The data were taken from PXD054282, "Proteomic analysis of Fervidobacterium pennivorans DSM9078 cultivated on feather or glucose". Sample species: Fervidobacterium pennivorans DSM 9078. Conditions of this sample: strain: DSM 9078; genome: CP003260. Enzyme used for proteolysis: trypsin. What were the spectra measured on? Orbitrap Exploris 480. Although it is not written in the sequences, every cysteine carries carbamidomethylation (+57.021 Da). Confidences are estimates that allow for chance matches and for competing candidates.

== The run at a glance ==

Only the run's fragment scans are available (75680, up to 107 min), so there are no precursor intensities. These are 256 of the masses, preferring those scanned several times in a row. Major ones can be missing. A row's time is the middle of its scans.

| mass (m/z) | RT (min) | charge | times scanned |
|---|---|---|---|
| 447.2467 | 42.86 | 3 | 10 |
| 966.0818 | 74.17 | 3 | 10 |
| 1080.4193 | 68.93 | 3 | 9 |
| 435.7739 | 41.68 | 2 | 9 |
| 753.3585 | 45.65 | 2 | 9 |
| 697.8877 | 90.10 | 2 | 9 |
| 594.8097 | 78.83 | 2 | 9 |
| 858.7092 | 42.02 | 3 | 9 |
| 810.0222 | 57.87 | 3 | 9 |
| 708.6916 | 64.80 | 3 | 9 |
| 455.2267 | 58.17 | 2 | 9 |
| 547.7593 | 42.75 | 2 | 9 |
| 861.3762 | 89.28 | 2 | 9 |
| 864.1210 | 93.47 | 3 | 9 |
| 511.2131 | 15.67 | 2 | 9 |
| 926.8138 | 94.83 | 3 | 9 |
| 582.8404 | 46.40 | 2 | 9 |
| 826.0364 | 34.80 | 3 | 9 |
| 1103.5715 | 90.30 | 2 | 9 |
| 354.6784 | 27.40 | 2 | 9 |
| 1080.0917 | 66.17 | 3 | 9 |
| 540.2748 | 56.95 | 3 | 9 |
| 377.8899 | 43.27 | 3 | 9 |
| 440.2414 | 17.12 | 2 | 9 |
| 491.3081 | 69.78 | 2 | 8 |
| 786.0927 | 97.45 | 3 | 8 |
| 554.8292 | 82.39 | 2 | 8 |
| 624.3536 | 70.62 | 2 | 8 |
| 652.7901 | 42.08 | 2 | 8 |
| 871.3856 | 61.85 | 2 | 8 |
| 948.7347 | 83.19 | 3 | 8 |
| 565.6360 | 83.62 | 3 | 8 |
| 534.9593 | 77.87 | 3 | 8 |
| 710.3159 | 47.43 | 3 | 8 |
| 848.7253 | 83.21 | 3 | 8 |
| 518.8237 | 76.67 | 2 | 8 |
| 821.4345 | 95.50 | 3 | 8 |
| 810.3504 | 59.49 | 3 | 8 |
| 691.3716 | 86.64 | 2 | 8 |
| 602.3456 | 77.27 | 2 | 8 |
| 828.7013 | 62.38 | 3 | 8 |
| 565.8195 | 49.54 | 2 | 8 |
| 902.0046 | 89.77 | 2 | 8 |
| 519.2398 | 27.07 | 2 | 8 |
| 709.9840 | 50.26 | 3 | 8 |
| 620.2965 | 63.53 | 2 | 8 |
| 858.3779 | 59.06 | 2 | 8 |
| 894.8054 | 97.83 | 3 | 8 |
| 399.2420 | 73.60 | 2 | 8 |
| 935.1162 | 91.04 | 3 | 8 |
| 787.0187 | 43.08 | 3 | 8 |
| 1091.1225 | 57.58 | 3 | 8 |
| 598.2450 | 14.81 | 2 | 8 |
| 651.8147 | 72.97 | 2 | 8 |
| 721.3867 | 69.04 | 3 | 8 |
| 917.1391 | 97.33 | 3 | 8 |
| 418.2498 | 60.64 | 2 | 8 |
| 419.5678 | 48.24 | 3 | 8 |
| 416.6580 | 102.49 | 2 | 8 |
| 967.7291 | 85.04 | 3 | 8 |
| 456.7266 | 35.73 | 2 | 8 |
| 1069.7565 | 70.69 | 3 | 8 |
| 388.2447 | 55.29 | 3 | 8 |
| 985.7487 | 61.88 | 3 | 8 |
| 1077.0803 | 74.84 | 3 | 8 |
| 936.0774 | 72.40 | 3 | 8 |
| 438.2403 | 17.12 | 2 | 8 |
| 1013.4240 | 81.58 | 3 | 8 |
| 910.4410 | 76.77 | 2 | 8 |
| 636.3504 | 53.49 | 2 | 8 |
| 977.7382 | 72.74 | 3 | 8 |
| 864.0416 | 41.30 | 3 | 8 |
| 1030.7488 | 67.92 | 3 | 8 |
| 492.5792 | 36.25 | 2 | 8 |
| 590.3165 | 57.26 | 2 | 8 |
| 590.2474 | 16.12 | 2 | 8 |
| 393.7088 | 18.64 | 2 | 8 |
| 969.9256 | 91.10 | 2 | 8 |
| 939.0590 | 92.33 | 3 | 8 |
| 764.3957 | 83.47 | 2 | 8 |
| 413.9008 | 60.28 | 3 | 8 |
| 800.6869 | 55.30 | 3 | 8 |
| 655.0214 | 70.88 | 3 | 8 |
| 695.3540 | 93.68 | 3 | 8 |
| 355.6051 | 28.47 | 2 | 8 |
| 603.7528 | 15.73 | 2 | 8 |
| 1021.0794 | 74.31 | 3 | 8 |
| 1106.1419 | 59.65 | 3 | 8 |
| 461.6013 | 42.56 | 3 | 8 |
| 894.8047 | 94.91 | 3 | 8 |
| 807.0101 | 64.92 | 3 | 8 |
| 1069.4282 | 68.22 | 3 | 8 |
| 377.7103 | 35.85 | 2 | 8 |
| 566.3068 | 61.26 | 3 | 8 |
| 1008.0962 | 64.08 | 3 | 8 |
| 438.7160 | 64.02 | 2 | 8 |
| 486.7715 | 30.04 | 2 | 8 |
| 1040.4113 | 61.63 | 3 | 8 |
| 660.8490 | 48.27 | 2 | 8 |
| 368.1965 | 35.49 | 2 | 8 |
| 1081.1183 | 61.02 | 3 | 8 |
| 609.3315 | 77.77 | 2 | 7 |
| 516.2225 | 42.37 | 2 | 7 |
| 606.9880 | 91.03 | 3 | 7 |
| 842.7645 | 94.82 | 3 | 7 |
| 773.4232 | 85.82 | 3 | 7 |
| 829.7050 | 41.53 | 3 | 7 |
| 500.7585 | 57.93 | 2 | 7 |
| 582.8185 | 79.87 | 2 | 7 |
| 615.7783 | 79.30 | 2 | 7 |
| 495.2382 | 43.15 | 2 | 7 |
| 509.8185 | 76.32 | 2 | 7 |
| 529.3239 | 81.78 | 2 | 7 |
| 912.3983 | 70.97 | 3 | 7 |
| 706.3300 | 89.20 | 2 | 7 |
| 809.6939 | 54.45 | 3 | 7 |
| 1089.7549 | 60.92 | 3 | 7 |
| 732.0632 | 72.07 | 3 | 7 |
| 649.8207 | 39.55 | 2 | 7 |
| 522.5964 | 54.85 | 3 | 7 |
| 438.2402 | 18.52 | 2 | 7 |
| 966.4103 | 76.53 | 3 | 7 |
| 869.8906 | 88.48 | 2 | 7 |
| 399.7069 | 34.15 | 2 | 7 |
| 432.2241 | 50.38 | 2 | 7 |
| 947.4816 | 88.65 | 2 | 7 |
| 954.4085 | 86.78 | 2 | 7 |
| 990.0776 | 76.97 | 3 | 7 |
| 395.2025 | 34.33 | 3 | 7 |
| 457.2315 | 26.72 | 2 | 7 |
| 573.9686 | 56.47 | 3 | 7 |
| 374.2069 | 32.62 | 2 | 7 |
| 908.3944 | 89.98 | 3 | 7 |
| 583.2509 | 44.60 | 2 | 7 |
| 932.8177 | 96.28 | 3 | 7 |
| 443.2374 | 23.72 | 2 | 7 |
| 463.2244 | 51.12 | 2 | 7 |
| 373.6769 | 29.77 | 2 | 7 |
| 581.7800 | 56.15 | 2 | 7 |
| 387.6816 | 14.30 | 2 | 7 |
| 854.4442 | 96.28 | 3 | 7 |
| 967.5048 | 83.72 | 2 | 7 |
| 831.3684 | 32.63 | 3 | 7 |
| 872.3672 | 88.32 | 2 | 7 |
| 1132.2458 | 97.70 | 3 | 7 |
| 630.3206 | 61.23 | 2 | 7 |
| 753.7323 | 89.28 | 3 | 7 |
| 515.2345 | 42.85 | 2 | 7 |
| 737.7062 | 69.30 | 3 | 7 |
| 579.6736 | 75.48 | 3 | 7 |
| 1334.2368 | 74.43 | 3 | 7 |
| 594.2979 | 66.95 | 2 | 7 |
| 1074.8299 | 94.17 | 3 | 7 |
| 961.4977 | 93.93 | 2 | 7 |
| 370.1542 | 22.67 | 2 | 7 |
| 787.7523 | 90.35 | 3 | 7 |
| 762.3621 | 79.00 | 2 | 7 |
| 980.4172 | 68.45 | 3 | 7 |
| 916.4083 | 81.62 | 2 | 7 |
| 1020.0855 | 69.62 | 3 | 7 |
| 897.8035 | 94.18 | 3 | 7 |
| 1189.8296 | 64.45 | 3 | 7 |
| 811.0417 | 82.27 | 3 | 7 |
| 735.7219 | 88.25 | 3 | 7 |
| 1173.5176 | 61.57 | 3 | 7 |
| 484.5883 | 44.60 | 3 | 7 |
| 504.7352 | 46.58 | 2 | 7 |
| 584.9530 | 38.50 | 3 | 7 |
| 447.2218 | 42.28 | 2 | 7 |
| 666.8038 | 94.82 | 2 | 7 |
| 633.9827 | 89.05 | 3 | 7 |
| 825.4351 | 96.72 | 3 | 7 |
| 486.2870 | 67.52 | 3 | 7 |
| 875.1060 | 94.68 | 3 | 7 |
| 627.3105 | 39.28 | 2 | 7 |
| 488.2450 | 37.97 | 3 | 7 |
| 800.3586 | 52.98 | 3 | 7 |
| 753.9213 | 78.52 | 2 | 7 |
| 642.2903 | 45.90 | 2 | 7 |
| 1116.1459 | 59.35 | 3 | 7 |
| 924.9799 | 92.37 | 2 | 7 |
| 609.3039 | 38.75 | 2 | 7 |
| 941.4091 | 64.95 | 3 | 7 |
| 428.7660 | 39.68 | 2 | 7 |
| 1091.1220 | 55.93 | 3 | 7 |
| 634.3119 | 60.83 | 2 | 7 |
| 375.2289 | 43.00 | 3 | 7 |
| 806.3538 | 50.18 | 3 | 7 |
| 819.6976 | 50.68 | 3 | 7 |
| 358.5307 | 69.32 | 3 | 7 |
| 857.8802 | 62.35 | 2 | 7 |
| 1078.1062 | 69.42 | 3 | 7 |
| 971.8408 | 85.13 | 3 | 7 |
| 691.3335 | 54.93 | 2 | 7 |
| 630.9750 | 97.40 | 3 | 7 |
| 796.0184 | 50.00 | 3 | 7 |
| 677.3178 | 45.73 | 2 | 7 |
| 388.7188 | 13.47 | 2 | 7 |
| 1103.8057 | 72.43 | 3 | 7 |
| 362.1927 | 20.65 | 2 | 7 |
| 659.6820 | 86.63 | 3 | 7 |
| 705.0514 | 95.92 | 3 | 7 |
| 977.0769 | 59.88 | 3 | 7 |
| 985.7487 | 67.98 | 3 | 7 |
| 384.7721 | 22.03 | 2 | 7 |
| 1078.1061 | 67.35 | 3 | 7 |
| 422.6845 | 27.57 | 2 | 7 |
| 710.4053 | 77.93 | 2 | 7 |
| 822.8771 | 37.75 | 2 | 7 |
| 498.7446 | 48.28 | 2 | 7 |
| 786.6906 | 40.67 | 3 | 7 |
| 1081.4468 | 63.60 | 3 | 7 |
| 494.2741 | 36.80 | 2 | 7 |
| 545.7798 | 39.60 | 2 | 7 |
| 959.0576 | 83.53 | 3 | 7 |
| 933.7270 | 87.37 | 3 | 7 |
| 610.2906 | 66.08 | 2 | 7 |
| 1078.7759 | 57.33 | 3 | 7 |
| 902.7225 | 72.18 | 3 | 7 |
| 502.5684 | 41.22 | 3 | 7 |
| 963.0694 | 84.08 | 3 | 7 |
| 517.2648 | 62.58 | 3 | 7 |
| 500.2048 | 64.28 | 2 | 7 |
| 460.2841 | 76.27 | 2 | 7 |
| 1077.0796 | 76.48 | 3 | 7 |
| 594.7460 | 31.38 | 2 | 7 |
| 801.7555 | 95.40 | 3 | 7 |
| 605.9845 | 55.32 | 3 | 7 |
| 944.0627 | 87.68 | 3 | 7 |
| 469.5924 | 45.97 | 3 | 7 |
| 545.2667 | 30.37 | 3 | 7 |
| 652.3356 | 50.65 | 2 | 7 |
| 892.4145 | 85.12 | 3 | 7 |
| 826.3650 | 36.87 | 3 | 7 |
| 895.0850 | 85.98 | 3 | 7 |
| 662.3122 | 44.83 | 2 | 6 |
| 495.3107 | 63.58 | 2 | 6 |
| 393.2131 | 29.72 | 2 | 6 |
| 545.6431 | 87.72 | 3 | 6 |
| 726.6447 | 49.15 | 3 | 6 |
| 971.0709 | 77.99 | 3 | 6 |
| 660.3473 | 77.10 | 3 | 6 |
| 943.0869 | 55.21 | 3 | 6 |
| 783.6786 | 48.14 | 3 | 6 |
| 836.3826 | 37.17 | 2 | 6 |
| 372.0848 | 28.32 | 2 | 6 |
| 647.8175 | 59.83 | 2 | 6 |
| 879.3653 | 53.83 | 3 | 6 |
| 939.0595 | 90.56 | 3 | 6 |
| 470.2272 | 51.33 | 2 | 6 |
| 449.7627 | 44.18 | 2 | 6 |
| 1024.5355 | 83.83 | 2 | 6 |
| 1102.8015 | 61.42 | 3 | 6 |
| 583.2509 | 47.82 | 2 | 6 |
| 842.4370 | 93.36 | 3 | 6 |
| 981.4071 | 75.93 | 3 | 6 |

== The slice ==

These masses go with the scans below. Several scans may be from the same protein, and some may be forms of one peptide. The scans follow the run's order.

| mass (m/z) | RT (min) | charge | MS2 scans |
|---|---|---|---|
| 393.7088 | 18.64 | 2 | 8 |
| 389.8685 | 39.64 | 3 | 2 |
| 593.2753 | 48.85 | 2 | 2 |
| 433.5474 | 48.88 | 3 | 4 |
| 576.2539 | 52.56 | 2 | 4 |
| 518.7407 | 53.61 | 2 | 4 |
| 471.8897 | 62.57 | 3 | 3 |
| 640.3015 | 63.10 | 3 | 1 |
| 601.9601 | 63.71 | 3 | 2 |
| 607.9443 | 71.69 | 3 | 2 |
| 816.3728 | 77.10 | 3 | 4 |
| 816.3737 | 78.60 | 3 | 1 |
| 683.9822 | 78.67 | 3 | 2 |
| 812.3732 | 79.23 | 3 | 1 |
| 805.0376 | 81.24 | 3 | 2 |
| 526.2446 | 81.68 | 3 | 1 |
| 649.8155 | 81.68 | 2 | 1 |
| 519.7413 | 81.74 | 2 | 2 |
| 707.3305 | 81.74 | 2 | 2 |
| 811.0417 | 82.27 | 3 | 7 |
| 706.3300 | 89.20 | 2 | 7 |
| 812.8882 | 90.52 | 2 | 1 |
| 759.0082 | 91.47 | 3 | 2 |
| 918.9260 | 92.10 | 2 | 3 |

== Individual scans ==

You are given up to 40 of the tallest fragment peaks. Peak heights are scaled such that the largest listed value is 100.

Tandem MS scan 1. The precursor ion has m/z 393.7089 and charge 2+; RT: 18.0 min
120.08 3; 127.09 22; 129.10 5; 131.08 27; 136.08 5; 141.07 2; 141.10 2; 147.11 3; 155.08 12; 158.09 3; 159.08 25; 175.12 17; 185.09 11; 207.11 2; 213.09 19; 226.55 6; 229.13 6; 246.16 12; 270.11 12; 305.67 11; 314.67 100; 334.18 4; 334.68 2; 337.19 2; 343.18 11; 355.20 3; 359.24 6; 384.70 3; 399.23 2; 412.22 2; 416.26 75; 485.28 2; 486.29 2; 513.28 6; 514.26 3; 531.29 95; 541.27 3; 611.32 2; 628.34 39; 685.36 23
Peptide: TGPDGIAR - very high, 99%
Interpreted peaks: 314.67 [y6(2+)], 531.29 [y5], 416.26 [y4], 628.34 [y6], 131.08 [a2], 159.08 [b2], 685.36 [y7], 127.09 [internal-GP-CO], 213.09 [internal-PD], 175.12 [y1], 270.11 [internal-GPD], 246.16 [y2], 155.08 [internal-GP], 185.09 [internal-PD-CO], 305.67 [y6-H2O(2+)], 343.18 [y7(2+)], 359.24 [y3], 229.13 [y2-NH3], 513.28 [y5-H2O], 334.18 [y7-H2O(2+)], 384.70 [precursor-H2O(2+)], 514.26 [y5-NH3], 158.09 [y1-NH3], 611.32 [y6-NH3], 334.68 [y7-NH3(2+)], 399.23 [y4-NH3], 141.07 [b2-H2O]

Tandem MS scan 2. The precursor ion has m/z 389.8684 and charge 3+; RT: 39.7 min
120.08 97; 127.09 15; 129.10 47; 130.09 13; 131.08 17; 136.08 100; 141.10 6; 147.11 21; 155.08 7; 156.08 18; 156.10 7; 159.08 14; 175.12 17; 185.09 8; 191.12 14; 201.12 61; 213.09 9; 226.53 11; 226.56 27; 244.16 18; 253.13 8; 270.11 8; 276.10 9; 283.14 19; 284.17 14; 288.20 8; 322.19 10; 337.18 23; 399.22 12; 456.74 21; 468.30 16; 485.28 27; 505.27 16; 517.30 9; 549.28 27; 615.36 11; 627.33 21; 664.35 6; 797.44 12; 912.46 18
Relative to scan 1, this peptide measures about 381.18 Da heavier. Shared peaks include that scan's b2. Moved by the same mass: scan 1's y2 to 627.33 (y5 here), y4 to 797.44 (y7 here), y5 to 912.46 (y8 here).
Peptide: TGPDGIARFPH - very high, 99%
Interpreted peaks: 120.08 [immonium F], 337.18 [y9(3+)], 456.74 [y8(2+)], 627.33 [y5], 912.46 [y8], 156.08 [y1], 131.08 [a2], 159.08 [b2], 399.22 [y7(2+)], 797.44 [y7], 253.13 [y2], 270.11 [internal-GPD]

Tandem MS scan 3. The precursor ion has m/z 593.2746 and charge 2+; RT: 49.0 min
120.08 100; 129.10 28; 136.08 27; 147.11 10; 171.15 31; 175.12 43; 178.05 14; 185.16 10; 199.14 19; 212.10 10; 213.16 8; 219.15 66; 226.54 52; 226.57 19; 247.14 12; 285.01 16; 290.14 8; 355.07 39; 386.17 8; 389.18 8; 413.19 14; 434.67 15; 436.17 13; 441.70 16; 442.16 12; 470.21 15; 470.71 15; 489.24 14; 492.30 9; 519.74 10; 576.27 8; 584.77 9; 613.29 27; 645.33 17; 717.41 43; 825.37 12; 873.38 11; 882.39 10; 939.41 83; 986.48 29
Peptide: FVGGPDHWDR - very high, 99%
Interpreted peaks: 120.08 [immonium F], 939.41 [y8], 219.15 [a2], 175.12 [y1], 613.29 [y4], 441.70 [y7(2+)], 470.71 [y8(2+) isotope], 470.21 [y8(2+)], 413.19 [y6(2+)], 247.14 [b2], 825.37 [y6], 519.74 [y9(2+)], 212.10 [internal-GGP], 882.39 [y7], 290.14 [y2]

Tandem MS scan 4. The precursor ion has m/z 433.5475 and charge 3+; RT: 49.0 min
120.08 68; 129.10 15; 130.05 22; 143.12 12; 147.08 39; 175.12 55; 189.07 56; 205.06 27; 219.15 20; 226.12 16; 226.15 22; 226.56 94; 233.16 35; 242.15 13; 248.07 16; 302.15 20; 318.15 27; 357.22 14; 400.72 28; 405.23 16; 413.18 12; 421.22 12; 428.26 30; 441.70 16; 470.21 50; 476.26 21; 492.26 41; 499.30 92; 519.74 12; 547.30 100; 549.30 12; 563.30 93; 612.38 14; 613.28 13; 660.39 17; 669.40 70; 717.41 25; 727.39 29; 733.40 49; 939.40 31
Against scan 3, this peptide measures about 113.09 Da heavier. The peaks in common include that scan's y1, y4, y6(2+), y7(2+), y8, y8(2+) and y9(2+).
Peptide: IFVGGPDHWDR - very high, 99%
Interpreted peaks: 120.08 [immonium F], 175.12 [y1], 470.21 [y8(2+)], 233.16 [a2], 939.40 [y8], 441.70 [y7(2+)], 613.28 [y4], 519.74 [y9(2+)], 413.18 [y6(2+)]

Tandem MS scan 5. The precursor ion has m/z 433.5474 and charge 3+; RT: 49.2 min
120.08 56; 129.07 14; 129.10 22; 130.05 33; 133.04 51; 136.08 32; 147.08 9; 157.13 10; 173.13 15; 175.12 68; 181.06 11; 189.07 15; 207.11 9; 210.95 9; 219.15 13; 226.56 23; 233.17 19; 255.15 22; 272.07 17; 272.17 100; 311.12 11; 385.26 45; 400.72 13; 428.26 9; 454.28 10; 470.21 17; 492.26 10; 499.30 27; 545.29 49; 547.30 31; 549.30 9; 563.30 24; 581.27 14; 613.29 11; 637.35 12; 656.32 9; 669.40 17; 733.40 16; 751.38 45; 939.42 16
Peptide: IFVGGPDHWDR - low, 40%; alternatively another sequence or form - low, 60%
Interpreted peaks: 175.12 [y1], 120.08 [immonium F], 233.17 [a2], 470.21 [y8(2+)], 939.42 [y8], 613.29 [y4]

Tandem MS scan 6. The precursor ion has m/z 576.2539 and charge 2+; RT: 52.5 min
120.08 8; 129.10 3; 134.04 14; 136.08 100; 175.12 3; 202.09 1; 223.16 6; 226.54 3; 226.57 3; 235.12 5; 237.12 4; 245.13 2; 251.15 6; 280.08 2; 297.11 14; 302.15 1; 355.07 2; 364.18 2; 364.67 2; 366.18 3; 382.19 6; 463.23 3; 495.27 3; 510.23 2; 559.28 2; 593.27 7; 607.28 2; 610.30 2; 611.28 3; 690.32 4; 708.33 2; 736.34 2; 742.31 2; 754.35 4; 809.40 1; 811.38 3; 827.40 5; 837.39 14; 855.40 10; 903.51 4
Peptide: FPHIDSGTYD - very high, 99%
Interpreted peaks: 136.08 [immonium Y], 134.04 [y1], 297.11 [y2], 837.39 [b8-H2O], 855.40 [b8], 120.08 [immonium F], 251.15 [internal-HI], 223.16 [internal-HI-CO], 382.19 [b3], 235.12 [internal-PH], 827.40 [a8], 754.35 [b7], 463.23 [internal-PHID], 366.18 [internal-HID], 495.27 [b4], 245.13 [b2], 364.18 [b3-H2O], 610.30 [b5], 736.34 [b7-H2O]

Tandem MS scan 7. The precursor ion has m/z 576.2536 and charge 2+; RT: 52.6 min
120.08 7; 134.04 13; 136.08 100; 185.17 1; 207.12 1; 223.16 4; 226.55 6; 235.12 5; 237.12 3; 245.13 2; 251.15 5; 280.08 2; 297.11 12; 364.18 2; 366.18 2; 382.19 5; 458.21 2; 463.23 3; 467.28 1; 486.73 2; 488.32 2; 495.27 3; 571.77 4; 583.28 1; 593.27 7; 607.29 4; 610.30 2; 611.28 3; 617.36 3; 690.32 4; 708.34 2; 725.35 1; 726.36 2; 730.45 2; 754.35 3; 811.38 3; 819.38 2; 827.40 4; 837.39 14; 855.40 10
The same precursor as scan 6 and at about the same time. Recurring here: scan 6's b2, b3, b4, b5, b7, b8, y1 and y2.
Peptide: FPHIDSGTYD - very high, 99%
Interpreted peaks: 136.08 [immonium Y], 837.39 [b8-H2O], 134.04 [y1], 297.11 [y2], 855.40 [b8], 120.08 [immonium F], 235.12 [internal-PH], 251.15 [internal-HI], 382.19 [b3], 827.40 [a8], 223.16 [internal-HI-CO], 607.29 [internal-PHIDSG], 754.35 [b7], 463.23 [internal-PHID], 495.27 [b4], 366.18 [internal-HID], 610.30 [b5], 245.13 [b2], 364.18 [b3-H2O], 726.36 [a7], 467.28 [a4], 207.12 [internal-PH-CO]

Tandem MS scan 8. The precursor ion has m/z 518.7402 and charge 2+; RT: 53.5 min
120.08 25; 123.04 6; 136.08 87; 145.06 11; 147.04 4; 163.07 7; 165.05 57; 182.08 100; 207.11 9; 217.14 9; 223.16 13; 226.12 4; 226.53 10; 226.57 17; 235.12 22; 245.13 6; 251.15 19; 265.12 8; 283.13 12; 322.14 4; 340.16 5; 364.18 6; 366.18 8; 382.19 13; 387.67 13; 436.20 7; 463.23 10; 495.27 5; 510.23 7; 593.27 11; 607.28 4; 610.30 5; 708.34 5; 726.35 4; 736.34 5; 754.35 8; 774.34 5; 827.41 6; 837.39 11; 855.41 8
Compared with scan 7, the neutral mass is about 115.03 Da lighter. Shared peaks include that scan's b2, b3, b4, b5, b7 and b8. Shifted by that mass: that scan's y2 to 182.08 (y1 here).
Peptide: FPHIDSGTY - very high, 99%
Interpreted peaks: 182.08 [y1], 136.08 [immonium Y], 120.08 [immonium F], 235.12 [internal-PH], 251.15 [internal-HI], 223.16 [internal-HI-CO], 382.19 [b3], 387.67 [y7-H2O(2+)], 283.13 [y2], 145.06 [internal-SG], 837.39 [b8-H2O], 463.23 [internal-PHID], 217.14 [a2], 754.35 [b7], 366.18 [internal-HID], 265.12 [y2-H2O], 855.41 [b8], 436.20 [y8-H2O(2+)], 510.23 [precursor-NH3(2+)], 827.41 [a8], 364.18 [b3-H2O], 245.13 [b2], 774.34 [y7-H2O], 610.30 [b5], 495.27 [b4], 340.16 [b6-H2O(2+)], 736.34 [b7-H2O], 607.28 [internal-PHIDSG], 322.14 [y3-H2O], 726.35 [a7]

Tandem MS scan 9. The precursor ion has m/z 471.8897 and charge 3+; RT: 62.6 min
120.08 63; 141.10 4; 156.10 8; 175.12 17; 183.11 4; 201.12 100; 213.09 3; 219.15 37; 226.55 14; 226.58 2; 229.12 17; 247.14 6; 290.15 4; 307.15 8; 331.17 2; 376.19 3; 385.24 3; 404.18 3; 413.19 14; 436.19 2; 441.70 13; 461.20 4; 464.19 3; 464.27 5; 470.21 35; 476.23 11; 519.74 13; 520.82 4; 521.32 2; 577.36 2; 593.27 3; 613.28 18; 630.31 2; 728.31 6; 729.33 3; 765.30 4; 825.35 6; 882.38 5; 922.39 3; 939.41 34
Against scan 4, this peptide measures about 115.03 Da heavier. Shared peaks include that scan's y1, y4, y6(2+), y7(2+), y8, y8(2+) and y9(2+).
Peptide: DIFVGGPDHWDR - very high, 99%
Interpreted peaks: 201.12 [a2], 120.08 [immonium F], 219.15 [internal-FV-CO], 470.21 [y8(2+)], 939.41 [y8], 613.28 [y4], 229.12 [b2], 175.12 [y1], 413.19 [y6(2+)], 441.70 [y7(2+)], 519.74 [y9(2+)], 476.23 [y3], 307.15 [y4(2+)], 728.31 [y5], 247.14 [internal-FV], 882.38 [y7], 461.20 [y8-H2O(2+)], 290.15 [y2], 404.18 [y6-H2O(2+)], 593.27 [y10(2+)], 376.19 [b3], 213.09 [internal-PD]

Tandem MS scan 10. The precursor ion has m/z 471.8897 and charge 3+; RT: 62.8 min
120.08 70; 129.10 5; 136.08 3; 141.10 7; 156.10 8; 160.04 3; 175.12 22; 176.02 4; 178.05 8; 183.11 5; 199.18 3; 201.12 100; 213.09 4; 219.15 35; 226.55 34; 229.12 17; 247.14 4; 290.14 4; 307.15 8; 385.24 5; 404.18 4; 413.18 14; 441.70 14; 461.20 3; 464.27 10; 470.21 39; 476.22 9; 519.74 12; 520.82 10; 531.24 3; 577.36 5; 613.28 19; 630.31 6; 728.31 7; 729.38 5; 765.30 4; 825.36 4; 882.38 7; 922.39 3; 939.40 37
Same precursor as scan 9 and at about the same time. The peaks in common include that scan's y4(2+), y5, y6(2+), y7, y7(2+), y8, y8(2+) and y9(2+).
Peptide: DIFVGGPDHWDR - very high, 99%
Interpreted peaks: 201.12 [a2], 120.08 [immonium F], 470.21 [y8(2+)], 939.40 [y8], 219.15 [internal-FV-CO], 175.12 [y1], 613.28 [y4], 229.12 [b2], 441.70 [y7(2+)], 413.18 [y6(2+)], 519.74 [y9(2+)], 476.22 [y3], 307.15 [y4(2+)], 882.38 [y7], 728.31 [y5], 290.14 [y2], 247.14 [internal-FV], 825.36 [y6], 213.09 [internal-PD], 404.18 [y6-H2O(2+)], 461.20 [y8-H2O(2+)]

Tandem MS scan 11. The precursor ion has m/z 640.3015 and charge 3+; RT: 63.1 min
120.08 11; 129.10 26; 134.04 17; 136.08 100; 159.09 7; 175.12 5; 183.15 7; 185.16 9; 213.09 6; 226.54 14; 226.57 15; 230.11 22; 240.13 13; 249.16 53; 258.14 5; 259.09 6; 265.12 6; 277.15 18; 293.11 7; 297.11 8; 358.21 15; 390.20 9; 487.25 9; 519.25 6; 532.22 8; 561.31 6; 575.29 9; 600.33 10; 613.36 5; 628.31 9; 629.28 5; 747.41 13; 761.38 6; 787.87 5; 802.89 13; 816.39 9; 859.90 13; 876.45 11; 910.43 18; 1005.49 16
Peptide: TGPDGIARFPHIDSGTYD - low, 60%; alternatively another sequence or form - low, 40%
Interpreted peaks: 136.08 [immonium Y], 134.04 [y1], 802.89 [b16-H2O(2+)], 120.08 [immonium F], 575.29 [b11(2+)], 297.11 [y2], 761.38 [b15(2+)]

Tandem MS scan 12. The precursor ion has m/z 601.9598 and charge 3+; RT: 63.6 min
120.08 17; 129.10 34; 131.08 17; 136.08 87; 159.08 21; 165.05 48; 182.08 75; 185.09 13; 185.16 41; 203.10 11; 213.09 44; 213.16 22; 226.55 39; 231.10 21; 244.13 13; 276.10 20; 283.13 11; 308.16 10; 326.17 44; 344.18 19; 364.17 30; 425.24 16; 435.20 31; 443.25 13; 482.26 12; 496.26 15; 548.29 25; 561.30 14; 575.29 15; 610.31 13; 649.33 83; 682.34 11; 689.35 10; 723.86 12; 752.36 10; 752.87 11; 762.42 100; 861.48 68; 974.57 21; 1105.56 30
Peptide: TGPDGIARFPHIDSGTY - high, 90%
Interpreted peaks: 136.08 [immonium Y], 182.08 [y1], 159.08 [b2], 131.08 [a2], 120.08 [immonium F], 575.29 [b11(2+)], 723.86 [b14-H2O(2+)], 752.87 [b15-H2O(2+) isotope], 283.13 [y2], 689.35 [b13(2+)], 752.36 [b15-H2O(2+)]

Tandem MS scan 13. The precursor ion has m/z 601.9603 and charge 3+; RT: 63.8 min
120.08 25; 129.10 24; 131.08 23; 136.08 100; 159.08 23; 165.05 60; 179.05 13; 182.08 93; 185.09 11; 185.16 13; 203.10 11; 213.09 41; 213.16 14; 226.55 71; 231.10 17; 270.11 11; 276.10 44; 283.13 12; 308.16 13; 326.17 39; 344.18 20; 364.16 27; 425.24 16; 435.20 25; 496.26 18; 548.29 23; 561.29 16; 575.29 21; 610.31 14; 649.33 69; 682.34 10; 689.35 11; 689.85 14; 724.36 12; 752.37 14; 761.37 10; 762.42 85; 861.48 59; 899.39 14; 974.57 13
The same precursor as scan 12 and at about the same time. Recurring here: scan 12's b2, b11(2+), b13(2+), y1 and y2.
Peptide: TGPDGIARFPHIDSGTY - high, 90%
Interpreted peaks: 136.08 [immonium Y], 182.08 [y1], 120.08 [immonium F], 131.08 [a2], 159.08 [b2], 575.29 [b11(2+)], 752.37 [b15-H2O(2+)], 689.85 [b13(2+) isotope], 283.13 [y2], 689.35 [b13(2+)], 270.11 [internal-GPD], 761.37 [b15(2+)]

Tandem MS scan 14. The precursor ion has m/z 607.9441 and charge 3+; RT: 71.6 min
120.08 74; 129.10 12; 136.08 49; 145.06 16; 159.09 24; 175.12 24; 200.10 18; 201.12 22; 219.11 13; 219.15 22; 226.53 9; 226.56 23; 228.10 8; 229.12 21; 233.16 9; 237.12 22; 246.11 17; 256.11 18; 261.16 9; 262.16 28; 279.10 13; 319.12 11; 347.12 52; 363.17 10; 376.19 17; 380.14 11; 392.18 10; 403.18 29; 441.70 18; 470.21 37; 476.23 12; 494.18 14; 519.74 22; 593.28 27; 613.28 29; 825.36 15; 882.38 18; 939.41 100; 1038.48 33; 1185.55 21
Compared with scan 9, this peptide measures about 408.16 Da heavier. Recurring here: that scan's y3, y4, y7, y7(2+), y8, y8(2+), y9(2+) and y10(2+).
Peptide: SGTYDIFVGGPDHWDR - very high, 99%
Interpreted peaks: 939.41 [y8], 120.08 [immonium F], 136.08 [immonium Y], 470.21 [y8(2+)], 1038.48 [y9], 613.28 [y4], 593.28 [y10(2+)], 159.09 [immonium W], 175.12 [y1], 519.74 [y9(2+)], 201.12 [internal-DI-CO], 1185.55 [y10], 229.12 [internal-DI], 882.38 [y7], 441.70 [y7(2+)], 246.11 [b3], 376.19 [internal-DIF], 145.06 [b2], 825.36 [y6], 279.10 [internal-YD], 476.23 [y3], 380.14 [internal-TYD], 392.18 [internal-YDI], 228.10 [b3-H2O]

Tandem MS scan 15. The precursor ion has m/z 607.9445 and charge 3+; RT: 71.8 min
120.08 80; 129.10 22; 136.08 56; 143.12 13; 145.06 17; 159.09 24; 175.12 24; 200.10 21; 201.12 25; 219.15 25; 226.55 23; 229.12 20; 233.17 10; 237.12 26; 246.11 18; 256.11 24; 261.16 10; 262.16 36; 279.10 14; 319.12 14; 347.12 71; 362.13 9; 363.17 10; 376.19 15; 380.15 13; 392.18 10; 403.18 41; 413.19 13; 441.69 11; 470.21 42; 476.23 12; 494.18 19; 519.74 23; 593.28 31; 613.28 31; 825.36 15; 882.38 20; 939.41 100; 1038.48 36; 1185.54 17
Same precursor as scan 14 and at about the same time. Shared peaks include that scan's y7, y7(2+), y8, y8(2+), y9, y9(2+), y10 and y10(2+).
Peptide: SGTYDIFVGGPDHWDR - very high, 99%
Interpreted peaks: 939.41 [y8], 120.08 [immonium F], 136.08 [immonium Y], 470.21 [y8(2+)], 1038.48 [y9], 613.28 [y4], 593.28 [y10(2+)], 201.12 [internal-DI-CO], 159.09 [immonium W], 175.12 [y1], 519.74 [y9(2+)], 882.38 [y7], 229.12 [internal-DI], 246.11 [b3], 145.06 [b2], 1185.54 [y10], 825.36 [y6], 376.19 [internal-DIF], 279.10 [internal-YD], 380.15 [internal-TYD], 413.19 [y6(2+)], 476.23 [y3], 441.69 [y7(2+)], 392.18 [internal-YDI], 261.16 [internal-IF], 233.17 [internal-IF-CO], 362.13 [internal-TYD-H2O]

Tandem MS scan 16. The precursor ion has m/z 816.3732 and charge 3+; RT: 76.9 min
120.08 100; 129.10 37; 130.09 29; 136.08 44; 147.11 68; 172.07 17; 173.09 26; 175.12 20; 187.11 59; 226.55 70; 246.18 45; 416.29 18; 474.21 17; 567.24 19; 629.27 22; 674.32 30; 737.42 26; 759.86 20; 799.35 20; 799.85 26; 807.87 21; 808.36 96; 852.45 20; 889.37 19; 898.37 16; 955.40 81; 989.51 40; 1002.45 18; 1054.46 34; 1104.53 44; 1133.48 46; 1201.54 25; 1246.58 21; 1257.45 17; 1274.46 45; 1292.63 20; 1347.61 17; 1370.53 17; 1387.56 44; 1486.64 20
Peptide: FPHIDSGTYDIFVGGPDHW[Oxidation]DR - very low, 35%; alternatively another sequence or form - moderate, 65%
Interpreted peaks: 120.08 [immonium F], 955.40 [y8], 1133.48 [b10], 136.08 [immonium Y], 1054.46 [y9], 1201.54 [y10], 629.27 [y4], 1246.58 [b11], 175.12 [y1], 567.24 [b10(2+)], 474.21 [y3-H2O], 898.37 [y7]

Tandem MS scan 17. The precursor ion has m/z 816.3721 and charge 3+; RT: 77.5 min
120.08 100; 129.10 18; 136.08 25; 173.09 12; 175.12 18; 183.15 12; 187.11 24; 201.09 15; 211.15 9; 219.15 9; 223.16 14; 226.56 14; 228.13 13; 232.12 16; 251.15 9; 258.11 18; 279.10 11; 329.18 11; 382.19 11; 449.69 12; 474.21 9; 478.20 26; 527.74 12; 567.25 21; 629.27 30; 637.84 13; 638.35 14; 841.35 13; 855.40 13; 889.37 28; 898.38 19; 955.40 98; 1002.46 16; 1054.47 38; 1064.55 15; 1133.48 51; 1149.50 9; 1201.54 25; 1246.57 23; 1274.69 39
Peptide: FPHIDSGTYDIFVGGPDHW[Oxidation]DR - moderate, 70%; alternatively another sequence or form - very low, 30%
Interpreted peaks: 120.08 [immonium F], 955.40 [y8], 1133.48 [b10], 1054.47 [y9], 629.27 [y4], 478.20 [y8(2+)], 1201.54 [y10], 136.08 [immonium Y], 1246.57 [b11], 567.25 [b10(2+)], 898.38 [y7], 175.12 [y1], 223.16 [internal-HI-CO], 841.35 [y6], 855.40 [b8], 527.74 [y9(2+)], 449.69 [y7(2+)], 382.19 [b3], 279.10 [internal-YD], 474.21 [y3-H2O], 251.15 [internal-HI]

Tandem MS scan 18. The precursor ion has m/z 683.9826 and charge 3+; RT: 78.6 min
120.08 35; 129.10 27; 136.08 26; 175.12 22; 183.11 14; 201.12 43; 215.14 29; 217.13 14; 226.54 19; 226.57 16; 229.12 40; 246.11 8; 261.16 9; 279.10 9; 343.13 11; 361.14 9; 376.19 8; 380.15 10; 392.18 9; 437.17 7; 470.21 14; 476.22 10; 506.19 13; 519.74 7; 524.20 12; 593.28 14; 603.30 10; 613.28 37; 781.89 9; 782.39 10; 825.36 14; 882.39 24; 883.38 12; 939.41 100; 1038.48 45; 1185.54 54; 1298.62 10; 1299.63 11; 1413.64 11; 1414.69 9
Against scan 15, this peptide measures about 228.11 Da heavier. Recurring here: scan 15's y6, y7, y8, y8(2+), y9, y9(2+), y10 and y10(2+).
Peptide: IDSGTYDIFVGGPDHWDR - very high, 99%
Interpreted peaks: 939.41 [y8], 1185.54 [y10], 1038.48 [y9], 201.12 [a2], 229.12 [b2], 613.28 [y4], 120.08 [immonium F], 136.08 [immonium Y], 882.39 [y7], 175.12 [y1], 470.21 [y8(2+)], 825.36 [y6], 593.28 [y10(2+)], 1299.63 [y11 isotope], 1413.64 [y12], 380.15 [internal-TYD], 1298.62 [y11], 476.22 [y3], 279.10 [internal-YD], 392.18 [internal-YDI], 261.16 [internal-IF], 361.14 [internal-DSGT], 246.11 [internal-SGT], 376.19 [internal-DIF], 519.74 [y9(2+)], 437.17 [internal-GTYD]

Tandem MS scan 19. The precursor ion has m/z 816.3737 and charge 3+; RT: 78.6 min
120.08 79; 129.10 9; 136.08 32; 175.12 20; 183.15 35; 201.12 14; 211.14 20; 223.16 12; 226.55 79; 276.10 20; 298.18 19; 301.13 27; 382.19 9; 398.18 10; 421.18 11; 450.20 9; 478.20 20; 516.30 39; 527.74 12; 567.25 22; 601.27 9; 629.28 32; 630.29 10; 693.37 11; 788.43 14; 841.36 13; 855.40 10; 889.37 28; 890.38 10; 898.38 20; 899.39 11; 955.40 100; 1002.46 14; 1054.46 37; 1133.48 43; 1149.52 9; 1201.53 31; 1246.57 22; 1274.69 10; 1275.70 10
Peptide: FPHIDSGTYDIFVGGPDHW[Oxidation]DR - moderate, 65%; alternatively FPHIDSGTYDIFVGGPDH[Oxidation]WDR - very low, 5%; alternatively another sequence or form - very low, 30%
Interpreted peaks, assuming the first: 955.40 [y8], 120.08 [immonium F], 1133.48 [b10], 1054.46 [y9], 629.28 [y4], 136.08 [immonium Y], 1201.53 [y10], 567.25 [b10(2+)], 1246.57 [b11], 478.20 [y8(2+)], 898.38 [y7], 175.12 [y1], 841.36 [y6], 527.74 [y9(2+)], 421.18 [y6(2+)], 855.40 [b8], 601.27 [y10(2+)], 382.19 [b3]

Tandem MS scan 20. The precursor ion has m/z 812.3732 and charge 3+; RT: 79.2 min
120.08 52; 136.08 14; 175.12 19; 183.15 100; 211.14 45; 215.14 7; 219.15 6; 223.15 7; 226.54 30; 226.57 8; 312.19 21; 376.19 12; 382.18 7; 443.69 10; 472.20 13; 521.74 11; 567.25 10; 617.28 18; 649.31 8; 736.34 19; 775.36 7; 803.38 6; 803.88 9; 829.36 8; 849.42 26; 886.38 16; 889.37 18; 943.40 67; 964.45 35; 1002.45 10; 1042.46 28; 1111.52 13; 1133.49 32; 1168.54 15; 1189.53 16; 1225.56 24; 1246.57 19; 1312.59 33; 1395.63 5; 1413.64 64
Peptide: FPHIDSGTYDIFVGGPDHW[Trp->Kynurenin]DR - low, 40%; alternatively another sequence or form - low, 60%
Interpreted peaks: 943.40 [y8], 120.08 [immonium F], 1133.49 [b10], 1042.46 [y9], 1246.57 [b11], 736.34 [b7-H2O], 175.12 [y1], 617.28 [y4], 1189.53 [y10], 886.38 [y7], 136.08 [immonium Y], 472.20 [y8(2+)], 521.74 [y9(2+)], 443.69 [y7(2+)], 567.25 [b10(2+)], 803.88 [b15(2+)], 829.36 [y6], 775.36 [b14(2+)], 382.18 [b3]

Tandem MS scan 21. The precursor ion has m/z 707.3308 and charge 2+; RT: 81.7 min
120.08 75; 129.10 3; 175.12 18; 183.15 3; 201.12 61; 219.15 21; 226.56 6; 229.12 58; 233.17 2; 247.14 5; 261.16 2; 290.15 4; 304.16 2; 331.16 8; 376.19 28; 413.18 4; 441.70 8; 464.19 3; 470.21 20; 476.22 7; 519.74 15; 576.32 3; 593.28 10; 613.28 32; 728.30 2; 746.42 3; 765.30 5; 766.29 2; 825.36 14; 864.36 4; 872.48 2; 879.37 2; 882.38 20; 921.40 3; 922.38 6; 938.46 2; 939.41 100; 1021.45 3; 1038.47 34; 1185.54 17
The same neutral mass as scan 9, at another charge, but 19 min later. The peaks in common include that scan's y4, y6(2+), y7, y7(2+), y8, y8(2+), y9(2+) and y10(2+).
Peptide: DIFVGGPDHWDR - very high, 99%
Interpreted peaks: 939.41 [y8], 120.08 [immonium F], 201.12 [a2], 229.12 [b2], 1038.47 [y9], 613.28 [y4], 376.19 [b3], 219.15 [internal-FV-CO], 470.21 [y8(2+)], 882.38 [y7], 175.12 [y1], 1185.54 [y10], 519.74 [y9(2+)], 825.36 [y6], 593.28 [y10(2+)], 441.70 [y7(2+)], 476.22 [y3], 922.38 [y8-NH3], 247.14 [internal-FV], 290.15 [y2], 413.18 [y6(2+)], 921.40 [y8-H2O], 1021.45 [y9-NH3], 304.16 [internal-FVG], 233.17 [internal-IF-CO], 261.16 [internal-IF]

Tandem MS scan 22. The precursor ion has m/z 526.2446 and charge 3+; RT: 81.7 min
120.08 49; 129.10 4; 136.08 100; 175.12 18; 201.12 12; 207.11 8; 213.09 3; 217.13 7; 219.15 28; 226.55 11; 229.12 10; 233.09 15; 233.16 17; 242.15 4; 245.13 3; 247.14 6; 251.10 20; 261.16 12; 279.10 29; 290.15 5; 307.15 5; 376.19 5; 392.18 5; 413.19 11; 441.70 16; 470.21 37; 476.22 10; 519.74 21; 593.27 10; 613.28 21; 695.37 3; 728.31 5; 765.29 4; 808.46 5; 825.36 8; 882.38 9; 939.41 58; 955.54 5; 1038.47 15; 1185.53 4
Relative to scan 9, the neutral mass is about 163.06 Da heavier. Shared peaks include that scan's y5, y6(2+), y7, y7(2+), y8, y8(2+), y9(2+) and y10(2+). Shifted by that mass: scan 9's b2 to 392.18 (b3 here).
Peptide: YDIFVGGPDHWDR - very high, 99%
Interpreted peaks: 136.08 [immonium Y], 939.41 [y8], 120.08 [immonium F], 470.21 [y8(2+)], 279.10 [b2], 219.15 [internal-FV-CO], 613.28 [y4], 519.74 [y9(2+)], 251.10 [a2], 175.12 [y1], 233.16 [internal-IF-CO], 441.70 [y7(2+)], 1038.47 [y9], 261.16 [internal-IF], 201.12 [internal-DI-CO], 413.19 [y6(2+)], 229.12 [internal-DI], 593.27 [y10(2+)], 476.22 [y3], 882.38 [y7], 825.36 [y6], 247.14 [internal-FV], 376.19 [internal-DIF], 290.15 [y2], 307.15 [y4(2+)], 728.31 [y5], 392.18 [b3], 1185.53 [y10], 213.09 [internal-PD]

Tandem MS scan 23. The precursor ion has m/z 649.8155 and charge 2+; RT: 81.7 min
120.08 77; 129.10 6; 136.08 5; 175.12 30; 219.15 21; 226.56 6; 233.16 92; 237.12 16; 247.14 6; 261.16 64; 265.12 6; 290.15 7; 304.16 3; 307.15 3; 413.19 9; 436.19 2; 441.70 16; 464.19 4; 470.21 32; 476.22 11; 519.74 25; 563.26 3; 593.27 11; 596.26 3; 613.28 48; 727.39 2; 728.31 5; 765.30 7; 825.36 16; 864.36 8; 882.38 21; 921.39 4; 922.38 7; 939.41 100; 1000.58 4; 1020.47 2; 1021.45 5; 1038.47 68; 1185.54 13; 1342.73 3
The same neutral mass as scan 4, in a different charge state, but 33 min later. Shared peaks include scan 4's y1, y4, y6(2+), y7(2+), y8, y8(2+) and y9(2+).
Peptide: IFVGGPDHWDR - very high, 99%
Interpreted peaks: 939.41 [y8], 233.16 [a2], 120.08 [immonium F], 1038.47 [y9], 261.16 [b2], 613.28 [y4], 470.21 [y8(2+)], 175.12 [y1], 519.74 [y9(2+)], 219.15 [internal-FV-CO], 882.38 [y7], 825.36 [y6], 441.70 [y7(2+)], 1185.54 [y10], 593.27 [y10(2+)], 476.22 [y3], 413.19 [y6(2+)], 922.38 [y8-NH3], 290.15 [y2], 247.14 [internal-FV], 1021.45 [y9-NH3], 728.31 [y5], 921.39 [y8-H2O], 304.16 [internal-FVG], 596.26 [y4-NH3], 1020.47 [y9-H2O]

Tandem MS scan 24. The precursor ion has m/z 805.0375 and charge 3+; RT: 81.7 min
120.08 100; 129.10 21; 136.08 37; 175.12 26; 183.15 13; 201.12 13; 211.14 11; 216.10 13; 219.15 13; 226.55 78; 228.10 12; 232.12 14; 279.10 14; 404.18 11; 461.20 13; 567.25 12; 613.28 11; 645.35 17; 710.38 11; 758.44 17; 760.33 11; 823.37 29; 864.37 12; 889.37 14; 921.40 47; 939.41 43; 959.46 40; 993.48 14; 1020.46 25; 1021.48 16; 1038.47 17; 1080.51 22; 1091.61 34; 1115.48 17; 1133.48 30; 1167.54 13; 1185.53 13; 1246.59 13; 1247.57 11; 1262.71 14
Peptide: no reliable match

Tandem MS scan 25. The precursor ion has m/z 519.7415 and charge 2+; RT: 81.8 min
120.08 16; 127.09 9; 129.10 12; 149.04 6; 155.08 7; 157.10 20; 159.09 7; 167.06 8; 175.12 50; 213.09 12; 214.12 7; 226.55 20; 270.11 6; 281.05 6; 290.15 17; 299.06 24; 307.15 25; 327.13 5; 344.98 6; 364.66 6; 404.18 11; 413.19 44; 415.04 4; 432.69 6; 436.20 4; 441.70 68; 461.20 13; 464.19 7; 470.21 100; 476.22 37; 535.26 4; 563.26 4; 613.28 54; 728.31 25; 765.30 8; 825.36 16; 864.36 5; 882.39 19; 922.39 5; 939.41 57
Relative to scan 3, this peptide measures about 147.07 Da lighter. Recurring here: scan 3's y2, y4, y6, y6(2+), y7, y7(2+), y8 and y8(2+).
Peptide: VGGPDHWDR - very high, 99%
Interpreted peaks: 470.21 [y8(2+)], 441.70 [y7(2+)], 939.41 [y8], 613.28 [y4], 175.12 [y1], 413.19 [y6(2+)], 476.22 [y3], 307.15 [y4(2+)], 728.31 [y5], 157.10 [b2], 882.39 [y7], 290.15 [y2], 825.36 [y6], 461.20 [y8-H2O(2+)], 213.09 [internal-PD], 129.10 [a2], 404.18 [y6-H2O(2+)], 127.09 [internal-GP-CO], 214.12 [b3], 159.09 [immonium W], 155.08 [internal-GP], 270.11 [internal-GPD], 364.66 [y5(2+)], 864.36 [b8], 327.13 [internal-GGPD], 563.26 [b6], 535.26 [a6]

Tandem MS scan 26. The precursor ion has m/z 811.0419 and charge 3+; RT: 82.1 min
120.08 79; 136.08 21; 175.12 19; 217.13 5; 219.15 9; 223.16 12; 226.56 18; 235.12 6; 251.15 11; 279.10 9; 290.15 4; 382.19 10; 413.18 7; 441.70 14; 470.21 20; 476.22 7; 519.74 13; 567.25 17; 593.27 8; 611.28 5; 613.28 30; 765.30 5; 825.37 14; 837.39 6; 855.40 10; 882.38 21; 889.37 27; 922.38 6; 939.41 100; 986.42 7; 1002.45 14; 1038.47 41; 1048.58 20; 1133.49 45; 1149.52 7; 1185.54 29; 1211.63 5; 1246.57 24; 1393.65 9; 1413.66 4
Against scan 18, this peptide measures about 381.18 Da heavier. The peaks in common include that scan's y7, y8, y8(2+), y9, y9(2+), y10, y10(2+) and y12.
Peptide: FPHIDSGTYDIFVGGPDHWDR - very high, 99%
Interpreted peaks: 939.41 [y8], 120.08 [immonium F], 1133.49 [b10], 1038.47 [y9], 613.28 [y4], 1185.54 [y10], 1246.57 [b11], 882.38 [y7], 136.08 [immonium Y], 470.21 [y8(2+)], 175.12 [y1], 567.25 [b10(2+)], 825.37 [y6], 441.70 [y7(2+)], 519.74 [y9(2+)], 223.16 [internal-HI-CO], 251.15 [internal-HI], 382.19 [b3], 855.40 [b8], 1393.65 [b12], 279.10 [internal-YD], 593.27 [y10(2+)], 476.22 [y3], 413.18 [y6(2+)], 837.39 [b8-H2O], 235.12 [internal-PH], 922.38 [y8-NH3], 217.13 [a2], 1413.66 [y12], 290.15 [y2]

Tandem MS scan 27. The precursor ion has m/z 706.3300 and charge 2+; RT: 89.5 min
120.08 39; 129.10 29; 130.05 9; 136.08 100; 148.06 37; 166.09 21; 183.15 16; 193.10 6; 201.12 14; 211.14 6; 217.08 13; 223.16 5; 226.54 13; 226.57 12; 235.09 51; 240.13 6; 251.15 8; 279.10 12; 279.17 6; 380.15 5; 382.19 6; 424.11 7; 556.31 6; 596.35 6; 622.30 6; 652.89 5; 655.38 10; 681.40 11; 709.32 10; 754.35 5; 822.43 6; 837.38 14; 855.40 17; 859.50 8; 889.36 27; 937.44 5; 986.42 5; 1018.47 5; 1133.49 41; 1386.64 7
Relative to scan 6, this peptide measures about 260.15 Da heavier. The peaks in common include scan 6's b3, b7 and b8.
Peptide: FPHIDSGTYDIF - very high, 99%
Interpreted peaks: 136.08 [immonium Y], 1133.49 [b10], 120.08 [immonium F], 166.09 [y1], 855.40 [b8], 279.10 [internal-YD], 251.15 [internal-HI], 382.19 [b3], 279.17 [y2], 380.15 [internal-TYD], 754.35 [b7], 223.16 [internal-HI-CO], 1018.47 [b9]

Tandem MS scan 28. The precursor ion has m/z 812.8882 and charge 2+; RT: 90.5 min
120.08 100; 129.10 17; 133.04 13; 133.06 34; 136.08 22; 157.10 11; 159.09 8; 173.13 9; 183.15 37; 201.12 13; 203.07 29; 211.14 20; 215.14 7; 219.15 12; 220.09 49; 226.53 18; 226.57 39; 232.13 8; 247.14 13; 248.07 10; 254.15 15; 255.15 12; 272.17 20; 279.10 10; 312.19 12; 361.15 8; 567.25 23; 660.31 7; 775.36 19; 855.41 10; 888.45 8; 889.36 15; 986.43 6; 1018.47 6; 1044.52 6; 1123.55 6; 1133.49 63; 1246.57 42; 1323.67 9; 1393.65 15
Relative to scan 27, this peptide measures about 213.12 Da heavier. Recurring here: that scan's b8, b9 and b10.
Peptide: FPHIDSGTYDIFVGG - very high, 99%
Interpreted peaks: 120.08 [immonium F], 1133.49 [b10], 1246.57 [b11], 133.06 [y2], 203.07 [internal-DS], 567.25 [b10(2+)], 136.08 [immonium Y], 775.36 [b14(2+)], 129.10 [internal-VG-CO], 1393.65 [b12], 247.14 [internal-FV], 219.15 [internal-FV-CO], 157.10 [internal-VG], 855.41 [b8], 279.10 [internal-YD], 232.13 [y3], 1018.47 [b9]

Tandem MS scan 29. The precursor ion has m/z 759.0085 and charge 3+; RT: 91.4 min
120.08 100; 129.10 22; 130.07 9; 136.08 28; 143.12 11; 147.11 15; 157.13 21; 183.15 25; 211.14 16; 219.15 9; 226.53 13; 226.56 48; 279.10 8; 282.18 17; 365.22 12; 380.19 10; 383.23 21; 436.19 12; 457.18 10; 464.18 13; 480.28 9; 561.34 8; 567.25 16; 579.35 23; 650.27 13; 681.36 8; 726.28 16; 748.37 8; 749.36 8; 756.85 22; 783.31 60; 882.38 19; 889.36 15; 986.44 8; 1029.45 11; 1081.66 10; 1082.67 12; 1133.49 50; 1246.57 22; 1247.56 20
Compared with scan 26, this peptide measures about 156.10 Da lighter. Shared peaks include scan 26's b10, b10(2+) and b11. Moved by the same mass: that scan's y4 to 457.18 (y3 here), y7 to 726.28 (y6 here), y8 to 783.31 (y7 here), y9 to 882.38 (y8 here), y10 to 1029.45 (y9 here).
Peptide: FPHIDSGTYDIFVGGPDHWD - high, 90%
Interpreted peaks: 120.08 [immonium F], 783.31 [y7], 1133.49 [b10], 136.08 [immonium Y], 1246.57 [b11], 882.38 [y8], 567.25 [b10(2+)], 726.28 [y6], 1029.45 [y9], 457.18 [y3], 279.10 [internal-YD]

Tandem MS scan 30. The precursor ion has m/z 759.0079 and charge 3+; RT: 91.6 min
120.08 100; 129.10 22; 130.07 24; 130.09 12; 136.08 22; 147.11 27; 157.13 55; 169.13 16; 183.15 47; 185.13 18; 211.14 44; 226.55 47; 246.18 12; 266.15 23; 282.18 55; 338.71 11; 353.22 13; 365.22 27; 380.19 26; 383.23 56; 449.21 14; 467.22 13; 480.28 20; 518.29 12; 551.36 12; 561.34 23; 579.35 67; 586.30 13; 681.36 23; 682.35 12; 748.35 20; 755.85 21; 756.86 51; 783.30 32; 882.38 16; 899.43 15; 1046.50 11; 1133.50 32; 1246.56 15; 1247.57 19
The same precursor as scan 29 and at about the same time. Shared peaks include scan 29's b10, b11, y7 and y8.
Peptide: FPHIDSGTYDIFVGGPDHWD - low, 60%; alternatively another sequence or form - low, 40%
Interpreted peaks: 120.08 [immonium F], 783.30 [y7], 1133.50 [b10], 136.08 [immonium Y], 1247.57 [b11 isotope], 882.38 [y8], 1246.56 [b11]

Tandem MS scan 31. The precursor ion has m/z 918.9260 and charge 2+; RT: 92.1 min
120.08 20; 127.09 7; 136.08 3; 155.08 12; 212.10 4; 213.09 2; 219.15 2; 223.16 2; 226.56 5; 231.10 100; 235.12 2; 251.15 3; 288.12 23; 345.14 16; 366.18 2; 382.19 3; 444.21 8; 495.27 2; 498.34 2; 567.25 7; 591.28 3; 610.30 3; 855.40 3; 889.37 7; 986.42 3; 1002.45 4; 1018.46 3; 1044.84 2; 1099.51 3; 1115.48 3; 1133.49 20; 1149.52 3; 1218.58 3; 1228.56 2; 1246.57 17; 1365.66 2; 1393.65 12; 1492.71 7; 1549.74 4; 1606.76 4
Relative to scan 28, this peptide measures about 212.08 Da heavier. Shared peaks include scan 28's b8, b9, b10, b10(2+), b11 and b12. Shifted by that mass: scan 28's y2 to 345.14 (y4 here), y3 to 444.21 (y5 here).
Peptide: FPHIDSGTYDIFVGGPD - very high, 99%
Interpreted peaks: 231.10 [y2], 288.12 [y3], 1133.49 [b10], 120.08 [immonium F], 1246.57 [b11], 345.14 [y4], 155.08 [internal-GP], 1393.65 [b12], 444.21 [y5], 567.25 [b10(2+)], 1492.71 [b13], 127.09 [internal-GP-CO], 1606.76 [b15], 1549.74 [b14], 212.10 [internal-GGP], 136.08 [immonium Y], 382.19 [b3], 855.40 [b8], 610.30 [b5], 1018.46 [b9], 1115.48 [b10-H2O], 591.28 [y6], 251.15 [internal-HI], 1218.58 [a11], 213.09 [y2-H2O], 495.27 [b4], 1228.56 [b11-H2O], 235.12 [internal-PH], 366.18 [internal-HID], 223.16 [internal-HI-CO]

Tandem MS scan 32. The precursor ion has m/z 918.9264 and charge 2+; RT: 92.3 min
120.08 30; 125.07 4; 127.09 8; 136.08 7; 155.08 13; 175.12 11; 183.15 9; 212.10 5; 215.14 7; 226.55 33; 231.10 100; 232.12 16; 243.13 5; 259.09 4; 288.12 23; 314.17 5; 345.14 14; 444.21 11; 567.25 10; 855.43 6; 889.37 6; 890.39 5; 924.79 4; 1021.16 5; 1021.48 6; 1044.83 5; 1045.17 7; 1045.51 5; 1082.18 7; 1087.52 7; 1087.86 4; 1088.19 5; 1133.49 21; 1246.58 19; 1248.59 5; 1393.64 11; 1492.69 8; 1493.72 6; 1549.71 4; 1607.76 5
Same precursor as scan 31 and at about the same time. The peaks in common include scan 31's b11, b12, b13, b14, y2, y3, y4 and y5.
Peptide: FPHIDSGTYDIFVGGPD - high, 90%
Interpreted peaks: 231.10 [y2], 120.08 [immonium F], 288.12 [y3], 1133.49 [b10], 1246.58 [b11], 345.14 [y4], 155.08 [internal-GP], 444.21 [y5], 1393.64 [b12], 567.25 [b10(2+)], 1492.69 [b13], 127.09 [internal-GP-CO], 136.08 [immonium Y], 212.10 [internal-GGP], 1549.71 [b14]

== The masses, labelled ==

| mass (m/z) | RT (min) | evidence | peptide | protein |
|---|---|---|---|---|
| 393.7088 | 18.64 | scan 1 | TGPDGIAR | fls |
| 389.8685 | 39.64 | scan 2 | TGPDGIARFPH | fls |
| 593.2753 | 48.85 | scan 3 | FVGGPDHWDR | fls |
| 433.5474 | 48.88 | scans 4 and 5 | IFVGGPDHWDR | fls |
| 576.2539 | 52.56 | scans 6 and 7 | FPHIDSGTYD | fls |
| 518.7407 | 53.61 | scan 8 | FPHIDSGTY | fls |
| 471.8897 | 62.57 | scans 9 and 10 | DIFVGGPDHWDR | fls |
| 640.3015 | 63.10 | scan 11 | TGPDGIARFPHIDSGTYD (uncertain) | fls, if the peptide is right |
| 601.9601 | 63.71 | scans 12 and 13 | TGPDGIARFPHIDSGTY | fls |
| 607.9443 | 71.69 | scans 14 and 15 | SGTYDIFVGGPDHWDR | fls |
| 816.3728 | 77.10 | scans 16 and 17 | FPHIDSGTYDIFVGGPDHW[Oxidation]DR (uncertain) | fls, if the peptide is right |
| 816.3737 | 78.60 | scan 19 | FPHIDSGTYDIFVGGPDHW[Oxidation]DR (uncertain) | fls, if the peptide is right |
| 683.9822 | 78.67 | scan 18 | IDSGTYDIFVGGPDHWDR | fls |
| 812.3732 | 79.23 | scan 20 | FPHIDSGTYDIFVGGPDHW[Trp->Kynurenin]DR (only a guess) | fls, if the peptide is right |
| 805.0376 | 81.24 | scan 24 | no label | - |
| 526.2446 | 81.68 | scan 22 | YDIFVGGPDHWDR | fls |
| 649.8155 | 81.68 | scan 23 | IFVGGPDHWDR | fls |
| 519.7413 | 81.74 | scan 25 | VGGPDHWDR | fls |
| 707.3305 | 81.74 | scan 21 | DIFVGGPDHWDR | fls |
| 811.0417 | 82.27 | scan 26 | FPHIDSGTYDIFVGGPDHWDR | fls |
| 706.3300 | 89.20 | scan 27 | FPHIDSGTYDIF | fls |
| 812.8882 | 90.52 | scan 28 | FPHIDSGTYDIFVGG | fls |
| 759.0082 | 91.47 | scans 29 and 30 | FPHIDSGTYDIFVGGPDHWD | fls |
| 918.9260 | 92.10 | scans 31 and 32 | FPHIDSGTYDIFVGGPD | fls |

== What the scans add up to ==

- Scans 1, 2, 3, 4, 6, 7, 8, 9, 10, 12, 13, 14, 15, 18, 21, 22, 23, 25, 26, 27, 28, 29, 31 and 32: 17 peptides of Fervidolysin (fls, Q93LQ6). These scans cover residues 510-538 of its 699 residues. Scans 5, 11, 16, 17, 19, 20 and 30 may belong here too.